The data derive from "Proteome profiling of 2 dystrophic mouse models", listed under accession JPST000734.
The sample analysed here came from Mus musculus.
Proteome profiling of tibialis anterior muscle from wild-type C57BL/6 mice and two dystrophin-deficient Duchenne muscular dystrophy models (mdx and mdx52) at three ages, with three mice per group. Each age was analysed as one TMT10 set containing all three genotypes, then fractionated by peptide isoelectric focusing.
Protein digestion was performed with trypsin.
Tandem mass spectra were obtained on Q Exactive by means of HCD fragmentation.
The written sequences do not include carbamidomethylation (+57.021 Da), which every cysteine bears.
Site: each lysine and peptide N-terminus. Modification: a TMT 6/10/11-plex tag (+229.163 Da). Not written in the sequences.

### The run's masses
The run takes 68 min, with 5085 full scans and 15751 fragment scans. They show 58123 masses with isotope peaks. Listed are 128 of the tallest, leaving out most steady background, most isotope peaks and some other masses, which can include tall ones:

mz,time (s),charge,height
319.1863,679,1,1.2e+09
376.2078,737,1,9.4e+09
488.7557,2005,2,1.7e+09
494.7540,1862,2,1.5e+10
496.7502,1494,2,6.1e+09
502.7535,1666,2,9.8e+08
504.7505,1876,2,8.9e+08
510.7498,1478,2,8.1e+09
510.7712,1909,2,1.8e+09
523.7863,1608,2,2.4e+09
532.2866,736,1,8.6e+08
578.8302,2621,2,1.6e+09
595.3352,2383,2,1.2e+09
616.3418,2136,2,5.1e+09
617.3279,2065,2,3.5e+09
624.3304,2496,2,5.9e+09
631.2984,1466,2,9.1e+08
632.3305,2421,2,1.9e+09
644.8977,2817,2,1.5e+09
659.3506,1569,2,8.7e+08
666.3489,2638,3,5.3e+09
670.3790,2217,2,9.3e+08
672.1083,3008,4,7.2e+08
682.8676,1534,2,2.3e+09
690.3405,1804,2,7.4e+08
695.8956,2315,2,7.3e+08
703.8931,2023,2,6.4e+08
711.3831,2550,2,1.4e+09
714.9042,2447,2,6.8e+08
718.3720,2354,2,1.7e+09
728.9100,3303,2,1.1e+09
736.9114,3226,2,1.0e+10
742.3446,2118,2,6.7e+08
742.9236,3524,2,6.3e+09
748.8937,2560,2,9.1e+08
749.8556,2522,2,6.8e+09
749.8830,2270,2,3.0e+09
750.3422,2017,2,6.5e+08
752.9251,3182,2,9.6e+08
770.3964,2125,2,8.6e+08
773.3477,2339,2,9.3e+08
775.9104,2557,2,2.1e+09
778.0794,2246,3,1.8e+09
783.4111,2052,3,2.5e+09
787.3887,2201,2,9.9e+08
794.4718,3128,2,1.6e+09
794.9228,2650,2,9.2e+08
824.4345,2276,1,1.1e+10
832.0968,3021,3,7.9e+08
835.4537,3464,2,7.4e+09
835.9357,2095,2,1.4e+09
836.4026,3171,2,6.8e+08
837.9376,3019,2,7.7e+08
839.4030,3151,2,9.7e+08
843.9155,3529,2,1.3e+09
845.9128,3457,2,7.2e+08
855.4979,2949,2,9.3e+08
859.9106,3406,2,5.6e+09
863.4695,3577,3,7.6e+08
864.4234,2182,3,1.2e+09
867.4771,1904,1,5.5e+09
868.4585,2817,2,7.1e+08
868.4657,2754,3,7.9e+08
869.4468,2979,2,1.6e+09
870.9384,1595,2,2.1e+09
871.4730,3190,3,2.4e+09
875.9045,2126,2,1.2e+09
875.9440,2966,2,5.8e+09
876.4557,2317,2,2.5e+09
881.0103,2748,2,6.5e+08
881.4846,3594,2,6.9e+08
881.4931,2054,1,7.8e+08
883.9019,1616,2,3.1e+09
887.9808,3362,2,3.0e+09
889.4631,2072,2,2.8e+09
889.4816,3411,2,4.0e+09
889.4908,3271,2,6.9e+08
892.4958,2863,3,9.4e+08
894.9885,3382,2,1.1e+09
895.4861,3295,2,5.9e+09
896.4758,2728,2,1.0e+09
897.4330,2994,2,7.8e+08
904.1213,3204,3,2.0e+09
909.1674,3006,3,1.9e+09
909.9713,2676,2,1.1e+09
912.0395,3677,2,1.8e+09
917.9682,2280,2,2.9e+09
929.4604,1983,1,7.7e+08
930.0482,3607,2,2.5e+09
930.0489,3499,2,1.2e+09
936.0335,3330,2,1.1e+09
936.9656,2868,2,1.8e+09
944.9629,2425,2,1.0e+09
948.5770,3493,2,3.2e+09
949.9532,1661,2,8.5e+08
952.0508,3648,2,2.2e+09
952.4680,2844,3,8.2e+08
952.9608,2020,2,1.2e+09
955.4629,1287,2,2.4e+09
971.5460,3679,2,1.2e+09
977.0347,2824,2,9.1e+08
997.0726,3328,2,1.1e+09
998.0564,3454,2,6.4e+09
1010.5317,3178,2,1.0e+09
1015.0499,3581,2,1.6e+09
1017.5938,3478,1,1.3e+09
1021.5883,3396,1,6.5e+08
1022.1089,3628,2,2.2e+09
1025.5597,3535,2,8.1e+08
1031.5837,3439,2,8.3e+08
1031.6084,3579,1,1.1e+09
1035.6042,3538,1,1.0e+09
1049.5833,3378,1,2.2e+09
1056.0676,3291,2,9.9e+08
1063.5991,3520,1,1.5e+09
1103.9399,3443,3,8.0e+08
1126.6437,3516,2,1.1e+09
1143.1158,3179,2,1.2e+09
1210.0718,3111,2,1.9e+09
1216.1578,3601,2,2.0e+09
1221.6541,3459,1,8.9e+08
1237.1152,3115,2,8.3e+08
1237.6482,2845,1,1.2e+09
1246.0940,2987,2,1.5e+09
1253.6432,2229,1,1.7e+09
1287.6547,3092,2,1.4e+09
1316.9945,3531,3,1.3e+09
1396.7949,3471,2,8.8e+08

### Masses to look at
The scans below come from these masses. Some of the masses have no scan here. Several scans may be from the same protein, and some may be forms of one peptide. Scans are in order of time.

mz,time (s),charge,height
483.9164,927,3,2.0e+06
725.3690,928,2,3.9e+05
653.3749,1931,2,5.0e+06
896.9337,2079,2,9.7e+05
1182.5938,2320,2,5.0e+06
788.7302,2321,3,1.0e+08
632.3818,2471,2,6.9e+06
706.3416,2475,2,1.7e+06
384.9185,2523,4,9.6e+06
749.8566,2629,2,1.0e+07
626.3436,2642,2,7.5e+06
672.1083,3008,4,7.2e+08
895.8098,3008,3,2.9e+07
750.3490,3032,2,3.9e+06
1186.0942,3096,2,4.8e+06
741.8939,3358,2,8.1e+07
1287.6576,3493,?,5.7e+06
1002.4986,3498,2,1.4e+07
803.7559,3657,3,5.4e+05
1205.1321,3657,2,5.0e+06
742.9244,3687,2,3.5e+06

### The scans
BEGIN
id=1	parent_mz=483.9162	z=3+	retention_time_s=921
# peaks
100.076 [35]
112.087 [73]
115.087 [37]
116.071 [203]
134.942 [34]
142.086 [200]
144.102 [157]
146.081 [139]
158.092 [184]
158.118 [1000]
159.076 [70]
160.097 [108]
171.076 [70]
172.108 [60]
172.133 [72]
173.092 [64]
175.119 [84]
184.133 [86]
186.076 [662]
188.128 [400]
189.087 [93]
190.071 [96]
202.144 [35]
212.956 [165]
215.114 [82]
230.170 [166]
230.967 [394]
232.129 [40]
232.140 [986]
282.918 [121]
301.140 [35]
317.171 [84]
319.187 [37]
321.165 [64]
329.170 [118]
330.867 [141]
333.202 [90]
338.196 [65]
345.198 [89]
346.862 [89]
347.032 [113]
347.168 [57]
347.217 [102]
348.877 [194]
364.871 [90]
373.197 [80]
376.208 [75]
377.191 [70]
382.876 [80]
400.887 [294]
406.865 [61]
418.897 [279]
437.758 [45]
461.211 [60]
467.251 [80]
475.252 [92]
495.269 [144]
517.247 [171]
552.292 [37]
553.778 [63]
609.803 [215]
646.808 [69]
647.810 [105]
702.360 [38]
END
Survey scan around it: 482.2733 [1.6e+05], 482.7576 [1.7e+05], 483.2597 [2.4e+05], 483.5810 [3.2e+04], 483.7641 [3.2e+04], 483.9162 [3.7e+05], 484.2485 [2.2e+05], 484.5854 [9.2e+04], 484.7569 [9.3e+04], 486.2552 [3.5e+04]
Explained peaks:
112.087	immonium R-NH3
158.092	y(1)-NH3
175.119	y(1)
215.114	y(2)-NH3
230.170	cleaved tag
232.140	y(2)
345.198	b(1)
347.168	y(3)
437.758	b(4)++
461.211	y(4)
467.251	y(6)++
495.269	b(5)++
517.247	b(3)
552.292	b(6)++
609.803	b(7)++
702.360	int DKN[Deamidated]N
Sequence: DGDKN[Deamidated]NDGR
Confidence in the match: high
Protein: Troponin C, skeletal muscle (Tnnc2, P20801) (or a close relative)

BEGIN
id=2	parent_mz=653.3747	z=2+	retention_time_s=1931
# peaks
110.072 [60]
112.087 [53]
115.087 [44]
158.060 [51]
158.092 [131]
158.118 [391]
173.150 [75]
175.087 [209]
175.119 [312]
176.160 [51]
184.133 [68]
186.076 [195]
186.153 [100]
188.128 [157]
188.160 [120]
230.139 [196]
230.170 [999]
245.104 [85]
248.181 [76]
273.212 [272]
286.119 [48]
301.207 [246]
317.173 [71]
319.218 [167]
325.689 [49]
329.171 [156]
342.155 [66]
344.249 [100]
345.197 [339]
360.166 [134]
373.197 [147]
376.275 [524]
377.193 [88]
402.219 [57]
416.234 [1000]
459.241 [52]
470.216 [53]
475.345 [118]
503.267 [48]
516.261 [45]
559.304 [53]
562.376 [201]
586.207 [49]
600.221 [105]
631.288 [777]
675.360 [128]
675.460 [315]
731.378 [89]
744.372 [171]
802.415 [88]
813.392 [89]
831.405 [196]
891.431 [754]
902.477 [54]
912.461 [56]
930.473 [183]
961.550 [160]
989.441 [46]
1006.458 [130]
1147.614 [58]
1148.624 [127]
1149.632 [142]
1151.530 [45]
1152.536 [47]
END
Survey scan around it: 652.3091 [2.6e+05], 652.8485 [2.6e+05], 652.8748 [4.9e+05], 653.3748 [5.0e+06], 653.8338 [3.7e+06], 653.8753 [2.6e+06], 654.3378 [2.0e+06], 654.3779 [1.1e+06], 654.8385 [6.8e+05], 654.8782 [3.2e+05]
Explained peaks:
230.170	cleaved tag
345.197	b(1)
376.275	y(1)
402.219	b(2)
459.241	b(3)
475.345	y(2)
516.261	b(4)
562.376	y(3)
631.288	b(5)
675.460	y(4)
744.372	b(6)
813.392	b(7)-H2O
831.405	b(7)
902.477	a(8)
912.461	b(8)-H2O
930.473	b(8)
961.550	y(8)
Sequence: DGGGDISVK
Confidence in the match: high
Protein: Troponin C, skeletal muscle (Tnnc2, P20801)

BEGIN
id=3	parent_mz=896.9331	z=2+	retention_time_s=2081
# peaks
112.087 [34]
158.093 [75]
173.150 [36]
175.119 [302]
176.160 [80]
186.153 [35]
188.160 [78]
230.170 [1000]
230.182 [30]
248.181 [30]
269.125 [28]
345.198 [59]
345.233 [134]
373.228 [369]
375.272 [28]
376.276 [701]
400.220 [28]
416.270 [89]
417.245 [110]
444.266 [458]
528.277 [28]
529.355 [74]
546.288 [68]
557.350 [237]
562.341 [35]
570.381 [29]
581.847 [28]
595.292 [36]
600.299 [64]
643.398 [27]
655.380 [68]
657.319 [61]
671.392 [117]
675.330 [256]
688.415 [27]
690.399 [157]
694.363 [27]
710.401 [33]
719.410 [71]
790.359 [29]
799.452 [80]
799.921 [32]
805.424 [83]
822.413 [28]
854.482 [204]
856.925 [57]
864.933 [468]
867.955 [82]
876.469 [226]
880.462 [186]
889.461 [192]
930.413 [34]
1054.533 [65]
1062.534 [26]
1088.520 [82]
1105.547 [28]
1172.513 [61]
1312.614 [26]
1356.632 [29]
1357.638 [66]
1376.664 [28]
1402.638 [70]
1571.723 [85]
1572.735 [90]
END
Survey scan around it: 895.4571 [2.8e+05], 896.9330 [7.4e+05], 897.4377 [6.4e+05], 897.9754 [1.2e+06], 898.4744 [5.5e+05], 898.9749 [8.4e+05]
Explained peaks:
112.087	immonium R-NH3
158.093	y(1)-NH3
175.119	y(1)
230.170	cleaved tag
345.233	a(1)
373.228	b(1)
400.220	y(3)-NH3
416.270	a(2)
417.245	y(3)
444.266	b(2)
528.277	y(4)-H2O
529.355	a(3)
546.288	y(4)
557.350	b(3)
643.398	a(4)
657.319	y(5)-H2O
671.392	b(4)
675.330	y(5)
790.359	y(6)
799.452	b(5)
864.933	p-CH4SO++
930.413	y(8)-CH4SO
1054.533	b(8)-CH4SO
1172.513	y(10)-CH4SO
1312.614	b(10)-CH4SO
1356.632	y(12)-CH4SO
1402.638	y(12)-H2O
Sequence: E[Methyl]AINQGM[Oxidation]DEELER
Confidence in the match: fairly high
Protein: Pyruvate dehydrogenase E1 component subunit beta, mitochondrial (Pdhb, Q9D051)

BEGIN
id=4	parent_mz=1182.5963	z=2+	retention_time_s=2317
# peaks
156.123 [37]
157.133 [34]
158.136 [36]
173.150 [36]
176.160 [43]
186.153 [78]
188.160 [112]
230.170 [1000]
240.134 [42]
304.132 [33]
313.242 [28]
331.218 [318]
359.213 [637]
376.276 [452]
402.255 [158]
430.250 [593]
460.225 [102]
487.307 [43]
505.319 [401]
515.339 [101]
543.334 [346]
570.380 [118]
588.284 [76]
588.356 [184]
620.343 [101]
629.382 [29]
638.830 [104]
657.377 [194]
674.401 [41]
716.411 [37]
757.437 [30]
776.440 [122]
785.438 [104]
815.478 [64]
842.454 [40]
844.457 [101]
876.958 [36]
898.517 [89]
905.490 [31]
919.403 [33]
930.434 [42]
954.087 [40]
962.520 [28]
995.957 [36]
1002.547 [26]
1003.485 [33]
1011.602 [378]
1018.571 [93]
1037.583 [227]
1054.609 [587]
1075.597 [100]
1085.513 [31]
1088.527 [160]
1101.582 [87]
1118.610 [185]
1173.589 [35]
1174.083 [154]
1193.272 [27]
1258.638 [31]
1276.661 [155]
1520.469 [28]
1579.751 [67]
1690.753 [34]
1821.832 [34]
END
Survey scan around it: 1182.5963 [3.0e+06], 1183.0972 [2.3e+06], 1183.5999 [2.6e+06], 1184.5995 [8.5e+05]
Explained peaks:
230.170	cleaved tag
331.218	a(1)
359.213	b(1)
376.276	y(1)
402.255	a(2)
430.250	b(2)
487.307	y(2)-H2O
505.319	y(2)
515.339	a(3)
543.334	b(3)
620.343	y(3)
629.382	a(4)
638.830	y(8)++
657.377	b(4)
757.437	a(5)
776.440	y(4)
785.438	b(5)
842.454	b(6)
905.490	y(5)
930.434	b(14)++
1003.485	y(15)++
1018.571	y(6)
1088.527	b(8)
1173.589	p-H2O++
1174.083	p-NH3++
1258.638	y(8)-H2O
1276.661	y(8)
1579.751	y(11)
1690.753	y(12)-NH3
1821.832	y(13)
Sequence: EAINQGMDEELERDEK
Confidence in the match: high
Protein: Pyruvate dehydrogenase E1 component subunit beta, mitochondrial (Pdhb, Q9D051)

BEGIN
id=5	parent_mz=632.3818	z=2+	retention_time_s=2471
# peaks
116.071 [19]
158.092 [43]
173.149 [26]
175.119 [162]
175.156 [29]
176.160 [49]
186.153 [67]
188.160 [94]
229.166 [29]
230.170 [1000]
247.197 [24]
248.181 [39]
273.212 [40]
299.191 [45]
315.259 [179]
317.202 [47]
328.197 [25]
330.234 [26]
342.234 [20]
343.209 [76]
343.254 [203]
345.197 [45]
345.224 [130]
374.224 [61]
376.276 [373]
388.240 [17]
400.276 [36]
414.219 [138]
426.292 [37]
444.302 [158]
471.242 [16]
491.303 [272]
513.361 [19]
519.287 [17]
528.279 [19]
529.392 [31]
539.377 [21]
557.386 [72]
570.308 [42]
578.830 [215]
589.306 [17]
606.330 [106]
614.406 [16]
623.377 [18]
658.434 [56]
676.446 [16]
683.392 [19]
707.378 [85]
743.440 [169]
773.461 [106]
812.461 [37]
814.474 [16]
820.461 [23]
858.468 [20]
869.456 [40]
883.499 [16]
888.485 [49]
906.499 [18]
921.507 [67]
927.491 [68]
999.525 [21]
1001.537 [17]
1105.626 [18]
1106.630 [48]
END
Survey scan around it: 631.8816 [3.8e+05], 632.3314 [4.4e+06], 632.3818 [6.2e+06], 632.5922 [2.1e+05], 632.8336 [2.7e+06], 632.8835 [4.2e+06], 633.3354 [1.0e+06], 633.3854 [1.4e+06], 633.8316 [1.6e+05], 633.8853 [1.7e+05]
Explained peaks:
230.170	cleaved tag
315.259	a(1)
343.254	b(1)
376.276	y(1)
426.292	b(2)-H2O
444.302	b(2)
491.303	y(2)
529.392	a(3)
539.377	b(3)-H2O
557.386	b(3)
589.306	y(3)-NH3
606.330	y(3)
623.377	p-H2O++
658.434	b(4)
707.378	y(4)
773.461	b(5)
820.461	y(5)
888.485	b(6)
921.507	y(6)
Sequence: ITITN[Deamidated]DK
Confidence in the match: high
Protein: Heat shock cognate 71 kDa protein (Hspa8, P63017) (or a close relative)

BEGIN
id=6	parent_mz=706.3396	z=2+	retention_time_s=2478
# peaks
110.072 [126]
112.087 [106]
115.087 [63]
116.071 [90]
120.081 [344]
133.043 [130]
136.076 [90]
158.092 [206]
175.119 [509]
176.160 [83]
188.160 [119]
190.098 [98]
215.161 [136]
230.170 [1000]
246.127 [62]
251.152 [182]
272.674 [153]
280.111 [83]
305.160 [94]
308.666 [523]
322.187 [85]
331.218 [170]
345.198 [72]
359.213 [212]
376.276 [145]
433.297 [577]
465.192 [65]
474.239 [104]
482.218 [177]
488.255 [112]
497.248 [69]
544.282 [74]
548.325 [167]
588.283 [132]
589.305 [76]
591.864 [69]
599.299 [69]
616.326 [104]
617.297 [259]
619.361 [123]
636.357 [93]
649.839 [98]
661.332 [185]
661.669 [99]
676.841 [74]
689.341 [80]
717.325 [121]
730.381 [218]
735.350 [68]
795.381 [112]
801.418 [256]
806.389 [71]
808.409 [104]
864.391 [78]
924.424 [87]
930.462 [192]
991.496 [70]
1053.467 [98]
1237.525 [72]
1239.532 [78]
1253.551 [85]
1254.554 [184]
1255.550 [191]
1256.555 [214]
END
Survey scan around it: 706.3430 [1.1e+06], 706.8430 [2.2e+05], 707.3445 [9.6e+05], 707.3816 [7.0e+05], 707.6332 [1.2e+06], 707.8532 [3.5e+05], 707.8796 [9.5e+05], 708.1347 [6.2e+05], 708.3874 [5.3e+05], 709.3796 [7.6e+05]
Explained peaks:
112.087	immonium R-NH3
120.081	immonium F
133.043	immonium C(cam)
158.092	y(1)-NH3
175.119	y(1)
230.170	cleaved tag
305.160	y(2)-NH3
322.187	y(2)
331.218	a(1)
359.213	b(1)
465.192	y(3)-NH3
482.218	y(3)
488.255	b(2)
589.305	a(3)
617.297	b(3)
730.381	b(4)
795.381	y(6)
801.418	b(5)
924.424	y(7)
930.462	b(6)
1053.467	y(8)
Sequence: EEELAECFR
Confidence in the match: high
Protein: Troponin C, skeletal muscle (Tnnc2, P20801)

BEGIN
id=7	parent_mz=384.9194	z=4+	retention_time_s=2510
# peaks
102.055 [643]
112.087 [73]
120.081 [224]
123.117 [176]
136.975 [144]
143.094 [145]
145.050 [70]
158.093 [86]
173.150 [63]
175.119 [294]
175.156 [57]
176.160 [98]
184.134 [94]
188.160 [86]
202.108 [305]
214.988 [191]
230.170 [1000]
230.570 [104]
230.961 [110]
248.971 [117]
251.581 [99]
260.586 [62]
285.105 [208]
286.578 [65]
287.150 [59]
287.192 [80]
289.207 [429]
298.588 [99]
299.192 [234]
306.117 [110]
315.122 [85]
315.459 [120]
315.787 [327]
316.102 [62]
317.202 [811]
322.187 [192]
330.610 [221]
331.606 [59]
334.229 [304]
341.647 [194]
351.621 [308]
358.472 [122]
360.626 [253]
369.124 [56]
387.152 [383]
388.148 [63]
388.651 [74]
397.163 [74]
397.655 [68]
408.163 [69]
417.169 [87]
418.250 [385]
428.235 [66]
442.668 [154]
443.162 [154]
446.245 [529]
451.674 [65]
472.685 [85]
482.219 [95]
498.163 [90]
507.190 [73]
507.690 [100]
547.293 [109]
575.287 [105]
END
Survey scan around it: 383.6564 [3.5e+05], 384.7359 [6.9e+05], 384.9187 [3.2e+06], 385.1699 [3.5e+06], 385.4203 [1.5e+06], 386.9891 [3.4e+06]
Compared with scan 6, this peptide measures about 124.98 Da heavier. Shared peaks include that scan's y(1), y(2) and y(3).
Explained peaks:
102.055	immonium E
112.087	immonium R-NH3
120.081	immonium F
158.093	y(1)-NH3
175.119	y(1)
230.170	cleaved tag
289.207	a(1)
316.102	y(4)-H2O++
317.202	b(1)
322.187	y(2)
351.621	y(5)-H2O++
360.626	y(5)++
408.163	y(6)-H2O++
417.169	y(6)++
418.250	a(2)
428.235	b(2)-H2O
446.245	b(2)
472.685	y(7)-H2O++
482.219	y(3)
547.293	a(3)
575.287	b(3)
Sequence: SEEELAECFR with a calcium ion in place of two protons (+37.947 Da) (unlocalised)
Confidence in the match: fairly high
Protein: Troponin C, skeletal muscle (Tnnc2, P20801)

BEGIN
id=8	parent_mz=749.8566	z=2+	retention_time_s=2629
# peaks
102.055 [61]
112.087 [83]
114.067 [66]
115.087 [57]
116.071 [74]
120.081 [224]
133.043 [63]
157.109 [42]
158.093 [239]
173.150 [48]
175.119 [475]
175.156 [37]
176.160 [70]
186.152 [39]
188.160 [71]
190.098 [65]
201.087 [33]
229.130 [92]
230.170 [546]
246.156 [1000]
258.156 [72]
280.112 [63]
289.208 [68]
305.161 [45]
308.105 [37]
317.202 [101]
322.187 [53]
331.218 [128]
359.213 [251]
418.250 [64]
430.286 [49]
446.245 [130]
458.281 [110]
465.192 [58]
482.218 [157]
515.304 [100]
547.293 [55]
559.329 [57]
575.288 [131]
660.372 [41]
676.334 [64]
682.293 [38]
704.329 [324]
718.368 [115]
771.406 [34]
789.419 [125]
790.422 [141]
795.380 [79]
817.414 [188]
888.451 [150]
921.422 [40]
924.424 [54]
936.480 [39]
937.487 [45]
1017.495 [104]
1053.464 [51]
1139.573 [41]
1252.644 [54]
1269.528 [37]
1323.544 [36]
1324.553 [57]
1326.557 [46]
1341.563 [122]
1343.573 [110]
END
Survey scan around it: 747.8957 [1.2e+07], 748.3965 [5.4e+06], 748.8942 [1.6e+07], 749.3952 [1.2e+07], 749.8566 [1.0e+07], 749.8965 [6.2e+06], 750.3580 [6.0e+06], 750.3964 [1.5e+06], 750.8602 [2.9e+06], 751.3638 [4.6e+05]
Relative to scan 7, the neutral mass is about 37.95 Da lighter. Recurring here: scan 7's b(1), b(2), b(3), y(1), y(2) and y(3).
Explained peaks:
102.055	immonium E
112.087	immonium R-NH3
120.081	immonium F
133.043	immonium C(cam)
157.109	y(1)-H2O
158.093	y(1)-NH3
175.119	y(1)
230.170	cleaved tag
289.208	a(1)
305.161	y(2)-NH3
317.202	b(1)
322.187	y(2)
418.250	a(2)
446.245	b(2)
465.192	y(3)-NH3
482.218	y(3)
547.293	a(3)
575.288	b(3)
676.334	a(4)
682.293	y(5)
704.329	b(4)
789.419	a(5)
795.380	y(6)
817.414	b(5)
888.451	b(6)
924.424	y(7)
1017.495	b(7)
1053.464	y(8)
Sequence: SEEELAECFR
Confidence in the match: high
Protein: Troponin C, skeletal muscle (Tnnc2, P20801)

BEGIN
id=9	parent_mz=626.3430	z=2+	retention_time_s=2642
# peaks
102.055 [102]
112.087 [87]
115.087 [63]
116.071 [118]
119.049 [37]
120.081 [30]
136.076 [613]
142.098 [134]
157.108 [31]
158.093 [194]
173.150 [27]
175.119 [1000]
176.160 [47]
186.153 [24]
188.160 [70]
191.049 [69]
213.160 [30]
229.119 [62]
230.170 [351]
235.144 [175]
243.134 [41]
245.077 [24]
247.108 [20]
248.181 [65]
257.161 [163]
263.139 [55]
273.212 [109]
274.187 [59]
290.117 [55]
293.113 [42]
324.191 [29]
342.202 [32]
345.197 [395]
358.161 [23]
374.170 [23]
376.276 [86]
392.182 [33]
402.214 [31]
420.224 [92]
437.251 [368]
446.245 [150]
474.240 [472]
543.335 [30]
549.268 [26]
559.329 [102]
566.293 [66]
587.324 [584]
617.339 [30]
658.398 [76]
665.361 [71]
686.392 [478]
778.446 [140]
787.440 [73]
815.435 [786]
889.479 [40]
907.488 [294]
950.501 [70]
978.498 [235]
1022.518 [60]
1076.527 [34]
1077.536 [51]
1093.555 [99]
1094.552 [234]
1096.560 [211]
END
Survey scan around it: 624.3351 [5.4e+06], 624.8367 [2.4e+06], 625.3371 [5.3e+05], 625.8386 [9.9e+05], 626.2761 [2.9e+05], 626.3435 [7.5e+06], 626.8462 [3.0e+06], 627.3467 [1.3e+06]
Explained peaks:
102.055	immonium E
112.087	immonium R-NH3
136.076	immonium Y
157.108	y(1)-H2O
158.093	y(1)-NH3
175.119	y(1)
213.160	int LV
229.119	int VE
230.170	cleaved tag
235.144	int YV-CO
243.134	int EL
257.161	y(2)-NH3
263.139	int YV
274.187	y(2)
293.113	int EY
324.191	int ELV-H2O
342.202	int ELV
345.197	b(1)
374.170	int VEY-H2O
392.182	int VEY
420.224	y(3)-NH3
437.251	y(3)
446.245	a(2)
474.240	b(2)
549.268	y(4)-NH3
559.329	a(3)
566.293	y(4)
587.324	b(3)
617.339	p-H2O++
658.398	a(4)
665.361	y(5)
686.392	b(4)
778.446	y(6)
787.440	a(5)
815.435	b(5)
889.479	y(7)-H2O
907.488	y(7)
950.501	a(6)
978.498	b(6)
Sequence: DELVEYVR
Confidence in the match: high
Protein: Coiled-coil domain-containing protein 91 (Ccdc91, Q9D8L5)

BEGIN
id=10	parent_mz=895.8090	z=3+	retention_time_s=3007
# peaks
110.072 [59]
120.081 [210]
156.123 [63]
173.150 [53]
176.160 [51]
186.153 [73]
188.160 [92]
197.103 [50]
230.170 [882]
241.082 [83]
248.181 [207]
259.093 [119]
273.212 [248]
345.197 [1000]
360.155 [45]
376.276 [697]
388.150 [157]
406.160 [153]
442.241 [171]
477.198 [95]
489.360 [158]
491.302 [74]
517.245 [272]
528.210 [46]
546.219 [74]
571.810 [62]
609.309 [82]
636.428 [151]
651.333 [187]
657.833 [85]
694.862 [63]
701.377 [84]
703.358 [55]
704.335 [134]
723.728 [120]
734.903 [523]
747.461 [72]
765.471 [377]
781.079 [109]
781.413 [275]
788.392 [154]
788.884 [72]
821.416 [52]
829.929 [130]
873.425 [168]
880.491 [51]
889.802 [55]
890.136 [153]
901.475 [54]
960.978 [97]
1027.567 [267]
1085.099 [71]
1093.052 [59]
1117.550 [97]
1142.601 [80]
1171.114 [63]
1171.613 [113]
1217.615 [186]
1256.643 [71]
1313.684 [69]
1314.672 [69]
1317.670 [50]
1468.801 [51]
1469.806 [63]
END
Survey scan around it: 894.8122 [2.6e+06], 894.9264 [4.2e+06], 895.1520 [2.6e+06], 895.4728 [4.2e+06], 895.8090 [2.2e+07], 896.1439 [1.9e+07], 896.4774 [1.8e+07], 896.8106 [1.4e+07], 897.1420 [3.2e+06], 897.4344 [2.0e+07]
Against scan 1, the neutral mass is about 1235.68 Da heavier. Recurring here: that scan's b(1) and b(3). Moved by the same mass, divided by the ion's charge: scan 1's y(6)++ to 1085.099 (y(14)++ here).
Explained peaks:
120.081	immonium F
230.170	cleaved tag
345.197	b(1)
376.276	y(1)
442.241	int DGRI
489.360	y(2)
517.245	b(3)
609.309	b(7)++
636.428	y(3)
701.377	int DKNN
723.728	y(14)+++
734.903	y(10)++
747.461	y(4)-H2O
765.471	y(4)
781.079	y(16)+++
781.413	y(16)+++ M+1
821.416	b(11)-NH3++
829.929	b(11)++
880.491	y(5)
889.802	p-H2O+++
890.136	p-NH3+++
960.978	b(13)++
1027.567	y(6)
1085.099	y(14)++
1142.601	y(7)
1171.114	y(16)++
1171.613	y(16)++ M+1
1217.615	b(7)
1468.801	y(10)
1469.806	y(10) M+1
Sequence: DGDKNNDGRIDFDEFLK
Confidence in the match: high
Protein: Troponin C, skeletal muscle (Tnnc2, P20801)

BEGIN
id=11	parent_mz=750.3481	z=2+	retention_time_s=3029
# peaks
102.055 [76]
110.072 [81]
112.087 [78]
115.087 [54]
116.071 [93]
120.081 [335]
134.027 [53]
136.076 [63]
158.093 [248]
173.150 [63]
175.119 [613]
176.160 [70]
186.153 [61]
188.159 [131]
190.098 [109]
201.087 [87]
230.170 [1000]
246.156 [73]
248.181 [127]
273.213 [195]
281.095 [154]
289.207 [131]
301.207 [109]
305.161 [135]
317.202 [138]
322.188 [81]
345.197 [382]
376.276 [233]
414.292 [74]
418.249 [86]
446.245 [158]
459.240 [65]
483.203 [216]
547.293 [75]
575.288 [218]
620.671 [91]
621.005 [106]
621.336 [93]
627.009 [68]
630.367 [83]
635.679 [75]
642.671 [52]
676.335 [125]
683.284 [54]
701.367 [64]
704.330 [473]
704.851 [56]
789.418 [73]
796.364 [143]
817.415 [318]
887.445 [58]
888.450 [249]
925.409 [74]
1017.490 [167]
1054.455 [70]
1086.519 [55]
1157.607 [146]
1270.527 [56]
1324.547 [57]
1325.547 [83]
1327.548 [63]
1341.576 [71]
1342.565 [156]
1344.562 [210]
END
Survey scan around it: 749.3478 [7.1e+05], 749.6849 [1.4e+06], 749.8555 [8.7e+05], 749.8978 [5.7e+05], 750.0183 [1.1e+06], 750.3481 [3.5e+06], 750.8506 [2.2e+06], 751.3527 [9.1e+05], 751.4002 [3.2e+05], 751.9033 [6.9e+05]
Explained peaks: nothing assigned
Sequence: no reliable match

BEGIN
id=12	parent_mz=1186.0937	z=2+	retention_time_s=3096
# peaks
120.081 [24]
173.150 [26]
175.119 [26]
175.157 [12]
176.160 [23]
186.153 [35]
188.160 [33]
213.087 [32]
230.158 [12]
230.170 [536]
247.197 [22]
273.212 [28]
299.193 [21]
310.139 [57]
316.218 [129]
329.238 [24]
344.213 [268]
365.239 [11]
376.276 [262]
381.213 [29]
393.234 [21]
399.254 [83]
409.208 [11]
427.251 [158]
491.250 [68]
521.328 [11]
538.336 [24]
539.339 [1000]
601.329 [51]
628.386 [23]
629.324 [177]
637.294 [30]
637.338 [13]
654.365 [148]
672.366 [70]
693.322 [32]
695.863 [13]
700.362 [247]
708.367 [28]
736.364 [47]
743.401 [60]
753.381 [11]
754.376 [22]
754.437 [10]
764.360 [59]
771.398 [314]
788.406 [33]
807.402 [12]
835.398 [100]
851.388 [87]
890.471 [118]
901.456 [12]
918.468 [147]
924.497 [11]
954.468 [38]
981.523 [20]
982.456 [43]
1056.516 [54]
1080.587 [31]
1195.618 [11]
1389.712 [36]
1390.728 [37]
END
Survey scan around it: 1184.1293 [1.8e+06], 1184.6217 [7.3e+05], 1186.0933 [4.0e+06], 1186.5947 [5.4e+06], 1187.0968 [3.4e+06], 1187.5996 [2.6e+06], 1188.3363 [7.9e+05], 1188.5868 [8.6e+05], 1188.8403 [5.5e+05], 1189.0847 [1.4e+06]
Explained peaks: nothing assigned
Sequence: not identified

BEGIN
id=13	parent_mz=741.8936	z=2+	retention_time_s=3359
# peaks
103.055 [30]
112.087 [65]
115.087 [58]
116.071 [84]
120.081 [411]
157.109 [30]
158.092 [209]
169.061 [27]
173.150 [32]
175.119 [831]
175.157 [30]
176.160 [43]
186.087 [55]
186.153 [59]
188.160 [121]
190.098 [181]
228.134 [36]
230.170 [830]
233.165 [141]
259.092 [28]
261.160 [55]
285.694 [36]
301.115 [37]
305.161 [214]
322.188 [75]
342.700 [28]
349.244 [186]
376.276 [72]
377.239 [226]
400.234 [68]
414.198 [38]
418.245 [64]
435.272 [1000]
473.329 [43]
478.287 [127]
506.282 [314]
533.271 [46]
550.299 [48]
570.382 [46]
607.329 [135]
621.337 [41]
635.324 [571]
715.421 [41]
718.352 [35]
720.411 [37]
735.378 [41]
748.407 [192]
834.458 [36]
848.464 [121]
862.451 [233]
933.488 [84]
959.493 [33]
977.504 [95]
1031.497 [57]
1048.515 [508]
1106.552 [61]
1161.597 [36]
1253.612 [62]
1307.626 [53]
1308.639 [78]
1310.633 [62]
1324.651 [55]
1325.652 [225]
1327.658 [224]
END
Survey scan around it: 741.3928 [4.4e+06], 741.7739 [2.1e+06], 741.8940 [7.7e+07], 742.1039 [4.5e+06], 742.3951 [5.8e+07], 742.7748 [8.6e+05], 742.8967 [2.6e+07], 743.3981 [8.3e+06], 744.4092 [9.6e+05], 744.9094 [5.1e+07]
Explained peaks:
112.087	immonium R-NH3
120.081	immonium F
157.109	y(1)-H2O
158.092	y(1)-NH3
175.119	y(1)
186.087	int NA
228.134	int LN
230.170	cleaved tag
233.165	int LF-CO
259.092	int EE
261.160	int LF
301.115	int NAD
305.161	y(2)-NH3
322.188	y(2)
349.244	a(1)
377.239	b(1)
414.198	int LNAD
418.245	y(3)-NH3
435.272	y(3)
478.287	a(2)
506.282	b(2)
533.271	y(4)-NH3
550.299	y(4)
607.329	a(3)
621.337	y(5)
635.324	b(3)
718.352	y(6)-NH3
720.411	a(4)
735.378	y(6)
748.407	b(4)
834.458	a(5)
848.464	y(7)
862.451	b(5)
933.488	b(6)
959.493	y(8)-H2O
977.504	y(8)
1031.497	b(7)-NH3
1048.515	b(7)
1106.552	y(9)
1161.597	b(8)
Sequence: FEELNADLFR
Confidence in the match: high
Protein: Heat shock cognate 71 kDa protein (Hspa8, P63017) (or a close relative)

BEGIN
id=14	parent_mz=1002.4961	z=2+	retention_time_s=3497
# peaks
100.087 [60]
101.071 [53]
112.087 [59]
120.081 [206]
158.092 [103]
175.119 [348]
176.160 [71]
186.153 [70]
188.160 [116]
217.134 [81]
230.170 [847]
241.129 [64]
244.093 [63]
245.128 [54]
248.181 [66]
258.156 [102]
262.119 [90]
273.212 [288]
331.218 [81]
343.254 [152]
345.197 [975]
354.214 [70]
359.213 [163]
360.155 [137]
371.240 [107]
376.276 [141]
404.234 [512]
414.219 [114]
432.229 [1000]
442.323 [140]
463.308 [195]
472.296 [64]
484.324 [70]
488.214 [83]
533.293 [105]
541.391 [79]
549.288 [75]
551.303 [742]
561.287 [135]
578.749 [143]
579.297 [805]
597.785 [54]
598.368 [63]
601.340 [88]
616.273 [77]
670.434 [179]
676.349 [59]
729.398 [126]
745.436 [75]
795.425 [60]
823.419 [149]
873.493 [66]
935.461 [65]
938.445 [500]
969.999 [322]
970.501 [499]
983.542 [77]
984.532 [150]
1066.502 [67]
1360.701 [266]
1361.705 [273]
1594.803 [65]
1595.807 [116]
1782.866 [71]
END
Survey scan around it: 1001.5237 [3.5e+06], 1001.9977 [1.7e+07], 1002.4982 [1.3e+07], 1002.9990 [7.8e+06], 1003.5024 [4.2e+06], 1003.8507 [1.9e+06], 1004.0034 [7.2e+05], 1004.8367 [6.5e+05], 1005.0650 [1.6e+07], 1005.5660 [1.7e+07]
Explained peaks:
101.071	immonium Q
112.087	immonium R-NH3
120.081	immonium F
158.092	y(1)-NH3
175.119	y(1)
217.134	int FP-CO
230.170	cleaved tag
244.093	int DQ
245.128	int FP
258.156	y(2)-CH4SO
262.119	int FN
345.197	b(1)
360.155	int PFD
371.240	y(3)-CH4SO
404.234	a(2)
414.219	b(2)-H2O
432.229	b(2)
484.324	y(4)-CH4SO
488.214	int PFDQ
551.303	a(3)
561.287	b(3)-H2O
579.297	b(3)
598.368	y(5)-CH4SO
616.273	int PFDQQ
676.349	b(4)
745.436	y(6)-CH4SO
795.425	a(5)
823.419	b(5)
873.493	y(7)-CH4SO
938.445	b(6)
969.999	p-CH4SO++
970.501	p-CH4SO++ M+1
1066.502	b(7)
1360.701	y(11)-CH4SO
1361.705	y(11)-CH4SO M+1
1594.803	y(13)-CH4SO
1595.807	y(13)-CH4SO M+1
Sequence: DSFPFDQQFNILM[Oxidation]R with an M+1 precursor
Confidence in the match: fairly high
Also possible: DSFPFDQQFN[Deamidated]ILM[Oxidation]R (very low)
The 1 Da shift has two readings: isotope or deamidation.
Protein: CLIP-associating protein 1 (Clasp1, Q80TV8)

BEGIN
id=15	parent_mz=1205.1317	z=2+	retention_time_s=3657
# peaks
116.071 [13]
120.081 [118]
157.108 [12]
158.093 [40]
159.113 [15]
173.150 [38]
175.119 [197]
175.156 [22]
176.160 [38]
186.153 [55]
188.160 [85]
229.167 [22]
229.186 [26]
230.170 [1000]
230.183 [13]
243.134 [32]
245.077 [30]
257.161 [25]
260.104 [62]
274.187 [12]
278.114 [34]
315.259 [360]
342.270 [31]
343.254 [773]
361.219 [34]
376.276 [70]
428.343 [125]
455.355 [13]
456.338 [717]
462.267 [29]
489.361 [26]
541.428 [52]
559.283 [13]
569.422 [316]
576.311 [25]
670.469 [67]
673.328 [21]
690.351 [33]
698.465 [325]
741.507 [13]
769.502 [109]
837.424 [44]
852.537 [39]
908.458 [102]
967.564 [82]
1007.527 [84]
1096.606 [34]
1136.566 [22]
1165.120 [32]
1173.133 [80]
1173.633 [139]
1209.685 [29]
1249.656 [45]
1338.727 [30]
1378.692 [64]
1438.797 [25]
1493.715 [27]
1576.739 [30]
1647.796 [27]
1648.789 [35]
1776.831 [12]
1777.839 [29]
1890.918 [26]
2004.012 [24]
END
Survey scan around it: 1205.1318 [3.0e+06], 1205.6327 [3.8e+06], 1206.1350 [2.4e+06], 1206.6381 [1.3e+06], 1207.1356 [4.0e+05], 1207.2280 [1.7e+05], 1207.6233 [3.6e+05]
Explained peaks:
120.081	immonium F
157.108	y(1)-H2O
158.093	y(1)-NH3
175.119	y(1)
230.170	cleaved tag
243.134	int LE
245.077	int DE
257.161	y(2)-NH3
274.187	y(2)
315.259	a(1)
343.254	b(1)
361.219	y(3)
428.343	a(2)
456.338	b(2)
462.267	y(4)
541.428	a(3)
559.283	y(5)-NH3
569.422	b(3)
576.311	y(5)
670.469	a(4)
673.328	y(6)-NH3
690.351	y(6)
698.465	b(4)
741.507	a(5)
769.502	b(5)
837.424	y(7)
852.537	b(6)-CH4SO
908.458	y(8)
967.564	b(7)-CH4SO
1007.527	y(9)
1096.606	b(8)-CH4SO
1136.566	y(10)
1173.133	p-CH4SO++
1173.633	p-CH4SO++ M+1
1209.685	b(9)-CH4SO
1249.656	y(11)
1338.727	b(10)-CH4SO
1378.692	y(12)
1493.715	y(13)
1647.796	y(15)-CH4SO
1648.789	y(15)-CH4SO M+1
1776.831	y(16)-CH4SO
Sequence: LLLEAM[Oxidation]DELEVAFNNTSVR
Confidence in the match: high
Protein: Acetyl-CoA carboxylase 2 (Acacb, E9Q4Z2)

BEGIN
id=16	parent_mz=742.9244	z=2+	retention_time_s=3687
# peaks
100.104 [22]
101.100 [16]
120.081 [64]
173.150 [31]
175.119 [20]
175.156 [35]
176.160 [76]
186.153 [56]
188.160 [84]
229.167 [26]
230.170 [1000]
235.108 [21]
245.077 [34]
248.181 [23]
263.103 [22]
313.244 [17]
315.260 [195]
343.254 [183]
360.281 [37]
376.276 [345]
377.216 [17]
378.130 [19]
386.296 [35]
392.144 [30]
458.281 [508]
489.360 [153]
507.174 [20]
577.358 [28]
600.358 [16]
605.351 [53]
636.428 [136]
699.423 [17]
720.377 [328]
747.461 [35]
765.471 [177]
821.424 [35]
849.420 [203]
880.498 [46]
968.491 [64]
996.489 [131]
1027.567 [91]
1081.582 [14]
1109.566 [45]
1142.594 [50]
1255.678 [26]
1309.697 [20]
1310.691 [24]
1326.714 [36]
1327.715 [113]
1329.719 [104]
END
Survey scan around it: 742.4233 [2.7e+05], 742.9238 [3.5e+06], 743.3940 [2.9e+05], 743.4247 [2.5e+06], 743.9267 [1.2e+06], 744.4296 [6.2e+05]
Compared with scan 10, the neutral mass is about 1200.57 Da lighter. Recurring here: scan 10's y(1), y(2), y(3), y(4), y(5), y(6) and y(7).
Explained peaks:
120.081	immonium F
230.170	cleaved tag
235.108	int DF-CO
245.077	int DE
263.103	int DF
315.260	a(1)
343.254	b(1)
376.276	y(1)
378.130	int DFD
392.144	int FDE
458.281	b(2)
489.360	y(2)
507.174	int DFDE
577.358	a(3)
605.351	b(3)
636.428	y(3)
720.377	b(4)
747.461	y(4)-H2O
765.471	y(4)
821.424	a(5)
849.420	b(5)
880.498	y(5)
968.491	a(6)
996.489	b(6)
1027.567	y(6)
1081.582	a(7)
1109.566	b(7)
1142.594	y(7)
Sequence: IDFDEFLK
Confidence in the match: high
Protein: Troponin C, skeletal muscle (Tnnc2, P20801)

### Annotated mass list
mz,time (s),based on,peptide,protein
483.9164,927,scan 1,DGDKN[Deamidated]NDGR,Tnnc2 (or a close relative)
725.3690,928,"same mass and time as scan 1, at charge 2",DGDKN[Deamidated]NDGR,Tnnc2 (or a close relative)
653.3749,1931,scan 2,DGGGDISVK,Tnnc2
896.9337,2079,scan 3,E[Methyl]AINQGM[Oxidation]DEELER,Pdhb
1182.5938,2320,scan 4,EAINQGMDEELERDEK,Pdhb
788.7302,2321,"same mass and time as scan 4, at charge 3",EAINQGMDEELERDEK,Pdhb
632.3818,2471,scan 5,ITITN[Deamidated]DK,Hspa8 (or a close relative)
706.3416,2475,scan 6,EEELAECFR,Tnnc2
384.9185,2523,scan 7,"SEEELAECFR and a calcium ion in place of two protons (+37.947 Da), position not fixed by the fragments",Tnnc2
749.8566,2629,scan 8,SEEELAECFR,Tnnc2
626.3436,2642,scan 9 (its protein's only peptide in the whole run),DELVEYVR,Ccdc91 (rests on one peptide)
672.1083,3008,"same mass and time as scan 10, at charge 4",DGDKNNDGRIDFDEFLK,Tnnc2
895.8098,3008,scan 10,DGDKNNDGRIDFDEFLK,Tnnc2
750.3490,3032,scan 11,unlabelled,-
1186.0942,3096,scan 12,unlabelled,-
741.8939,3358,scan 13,FEELNADLFR,Hspa8 (or a close relative)
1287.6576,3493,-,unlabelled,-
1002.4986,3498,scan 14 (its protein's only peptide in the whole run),DSFPFDQQFNILM[Oxidation]R with an M+1 precursor,Clasp1 (rests on one peptide)
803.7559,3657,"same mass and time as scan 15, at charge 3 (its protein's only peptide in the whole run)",LLLEAM[Oxidation]DELEVAFNNTSVR,Acacb (rests on one peptide)
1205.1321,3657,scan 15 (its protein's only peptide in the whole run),LLLEAM[Oxidation]DELEVAFNNTSVR,Acacb (rests on one peptide)
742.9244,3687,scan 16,IDFDEFLK,Tnnc2

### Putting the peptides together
- Scans 1, 2, 6, 7, 8, 10 and 16: 6 peptides of Troponin C, skeletal muscle (Tnnc2, P20801). These scans cover residues 30-38, 92-101 and 138-154 of its 160 residues. 1 of the peptides could also come from a close relative.
- Scans 3 and 4: 2 peptides of Pyruvate dehydrogenase E1 component subunit beta, mitochondrial (Pdhb, Q9D051). These scans cover residues 37-52 of its 359 residues.
- Scans 5 and 13: 2 peptides of Heat shock cognate 71 kDa protein (Hspa8, P63017). These scans cover residues 302-311 and 501-507 of its 646 residues. Each could also come from a close relative.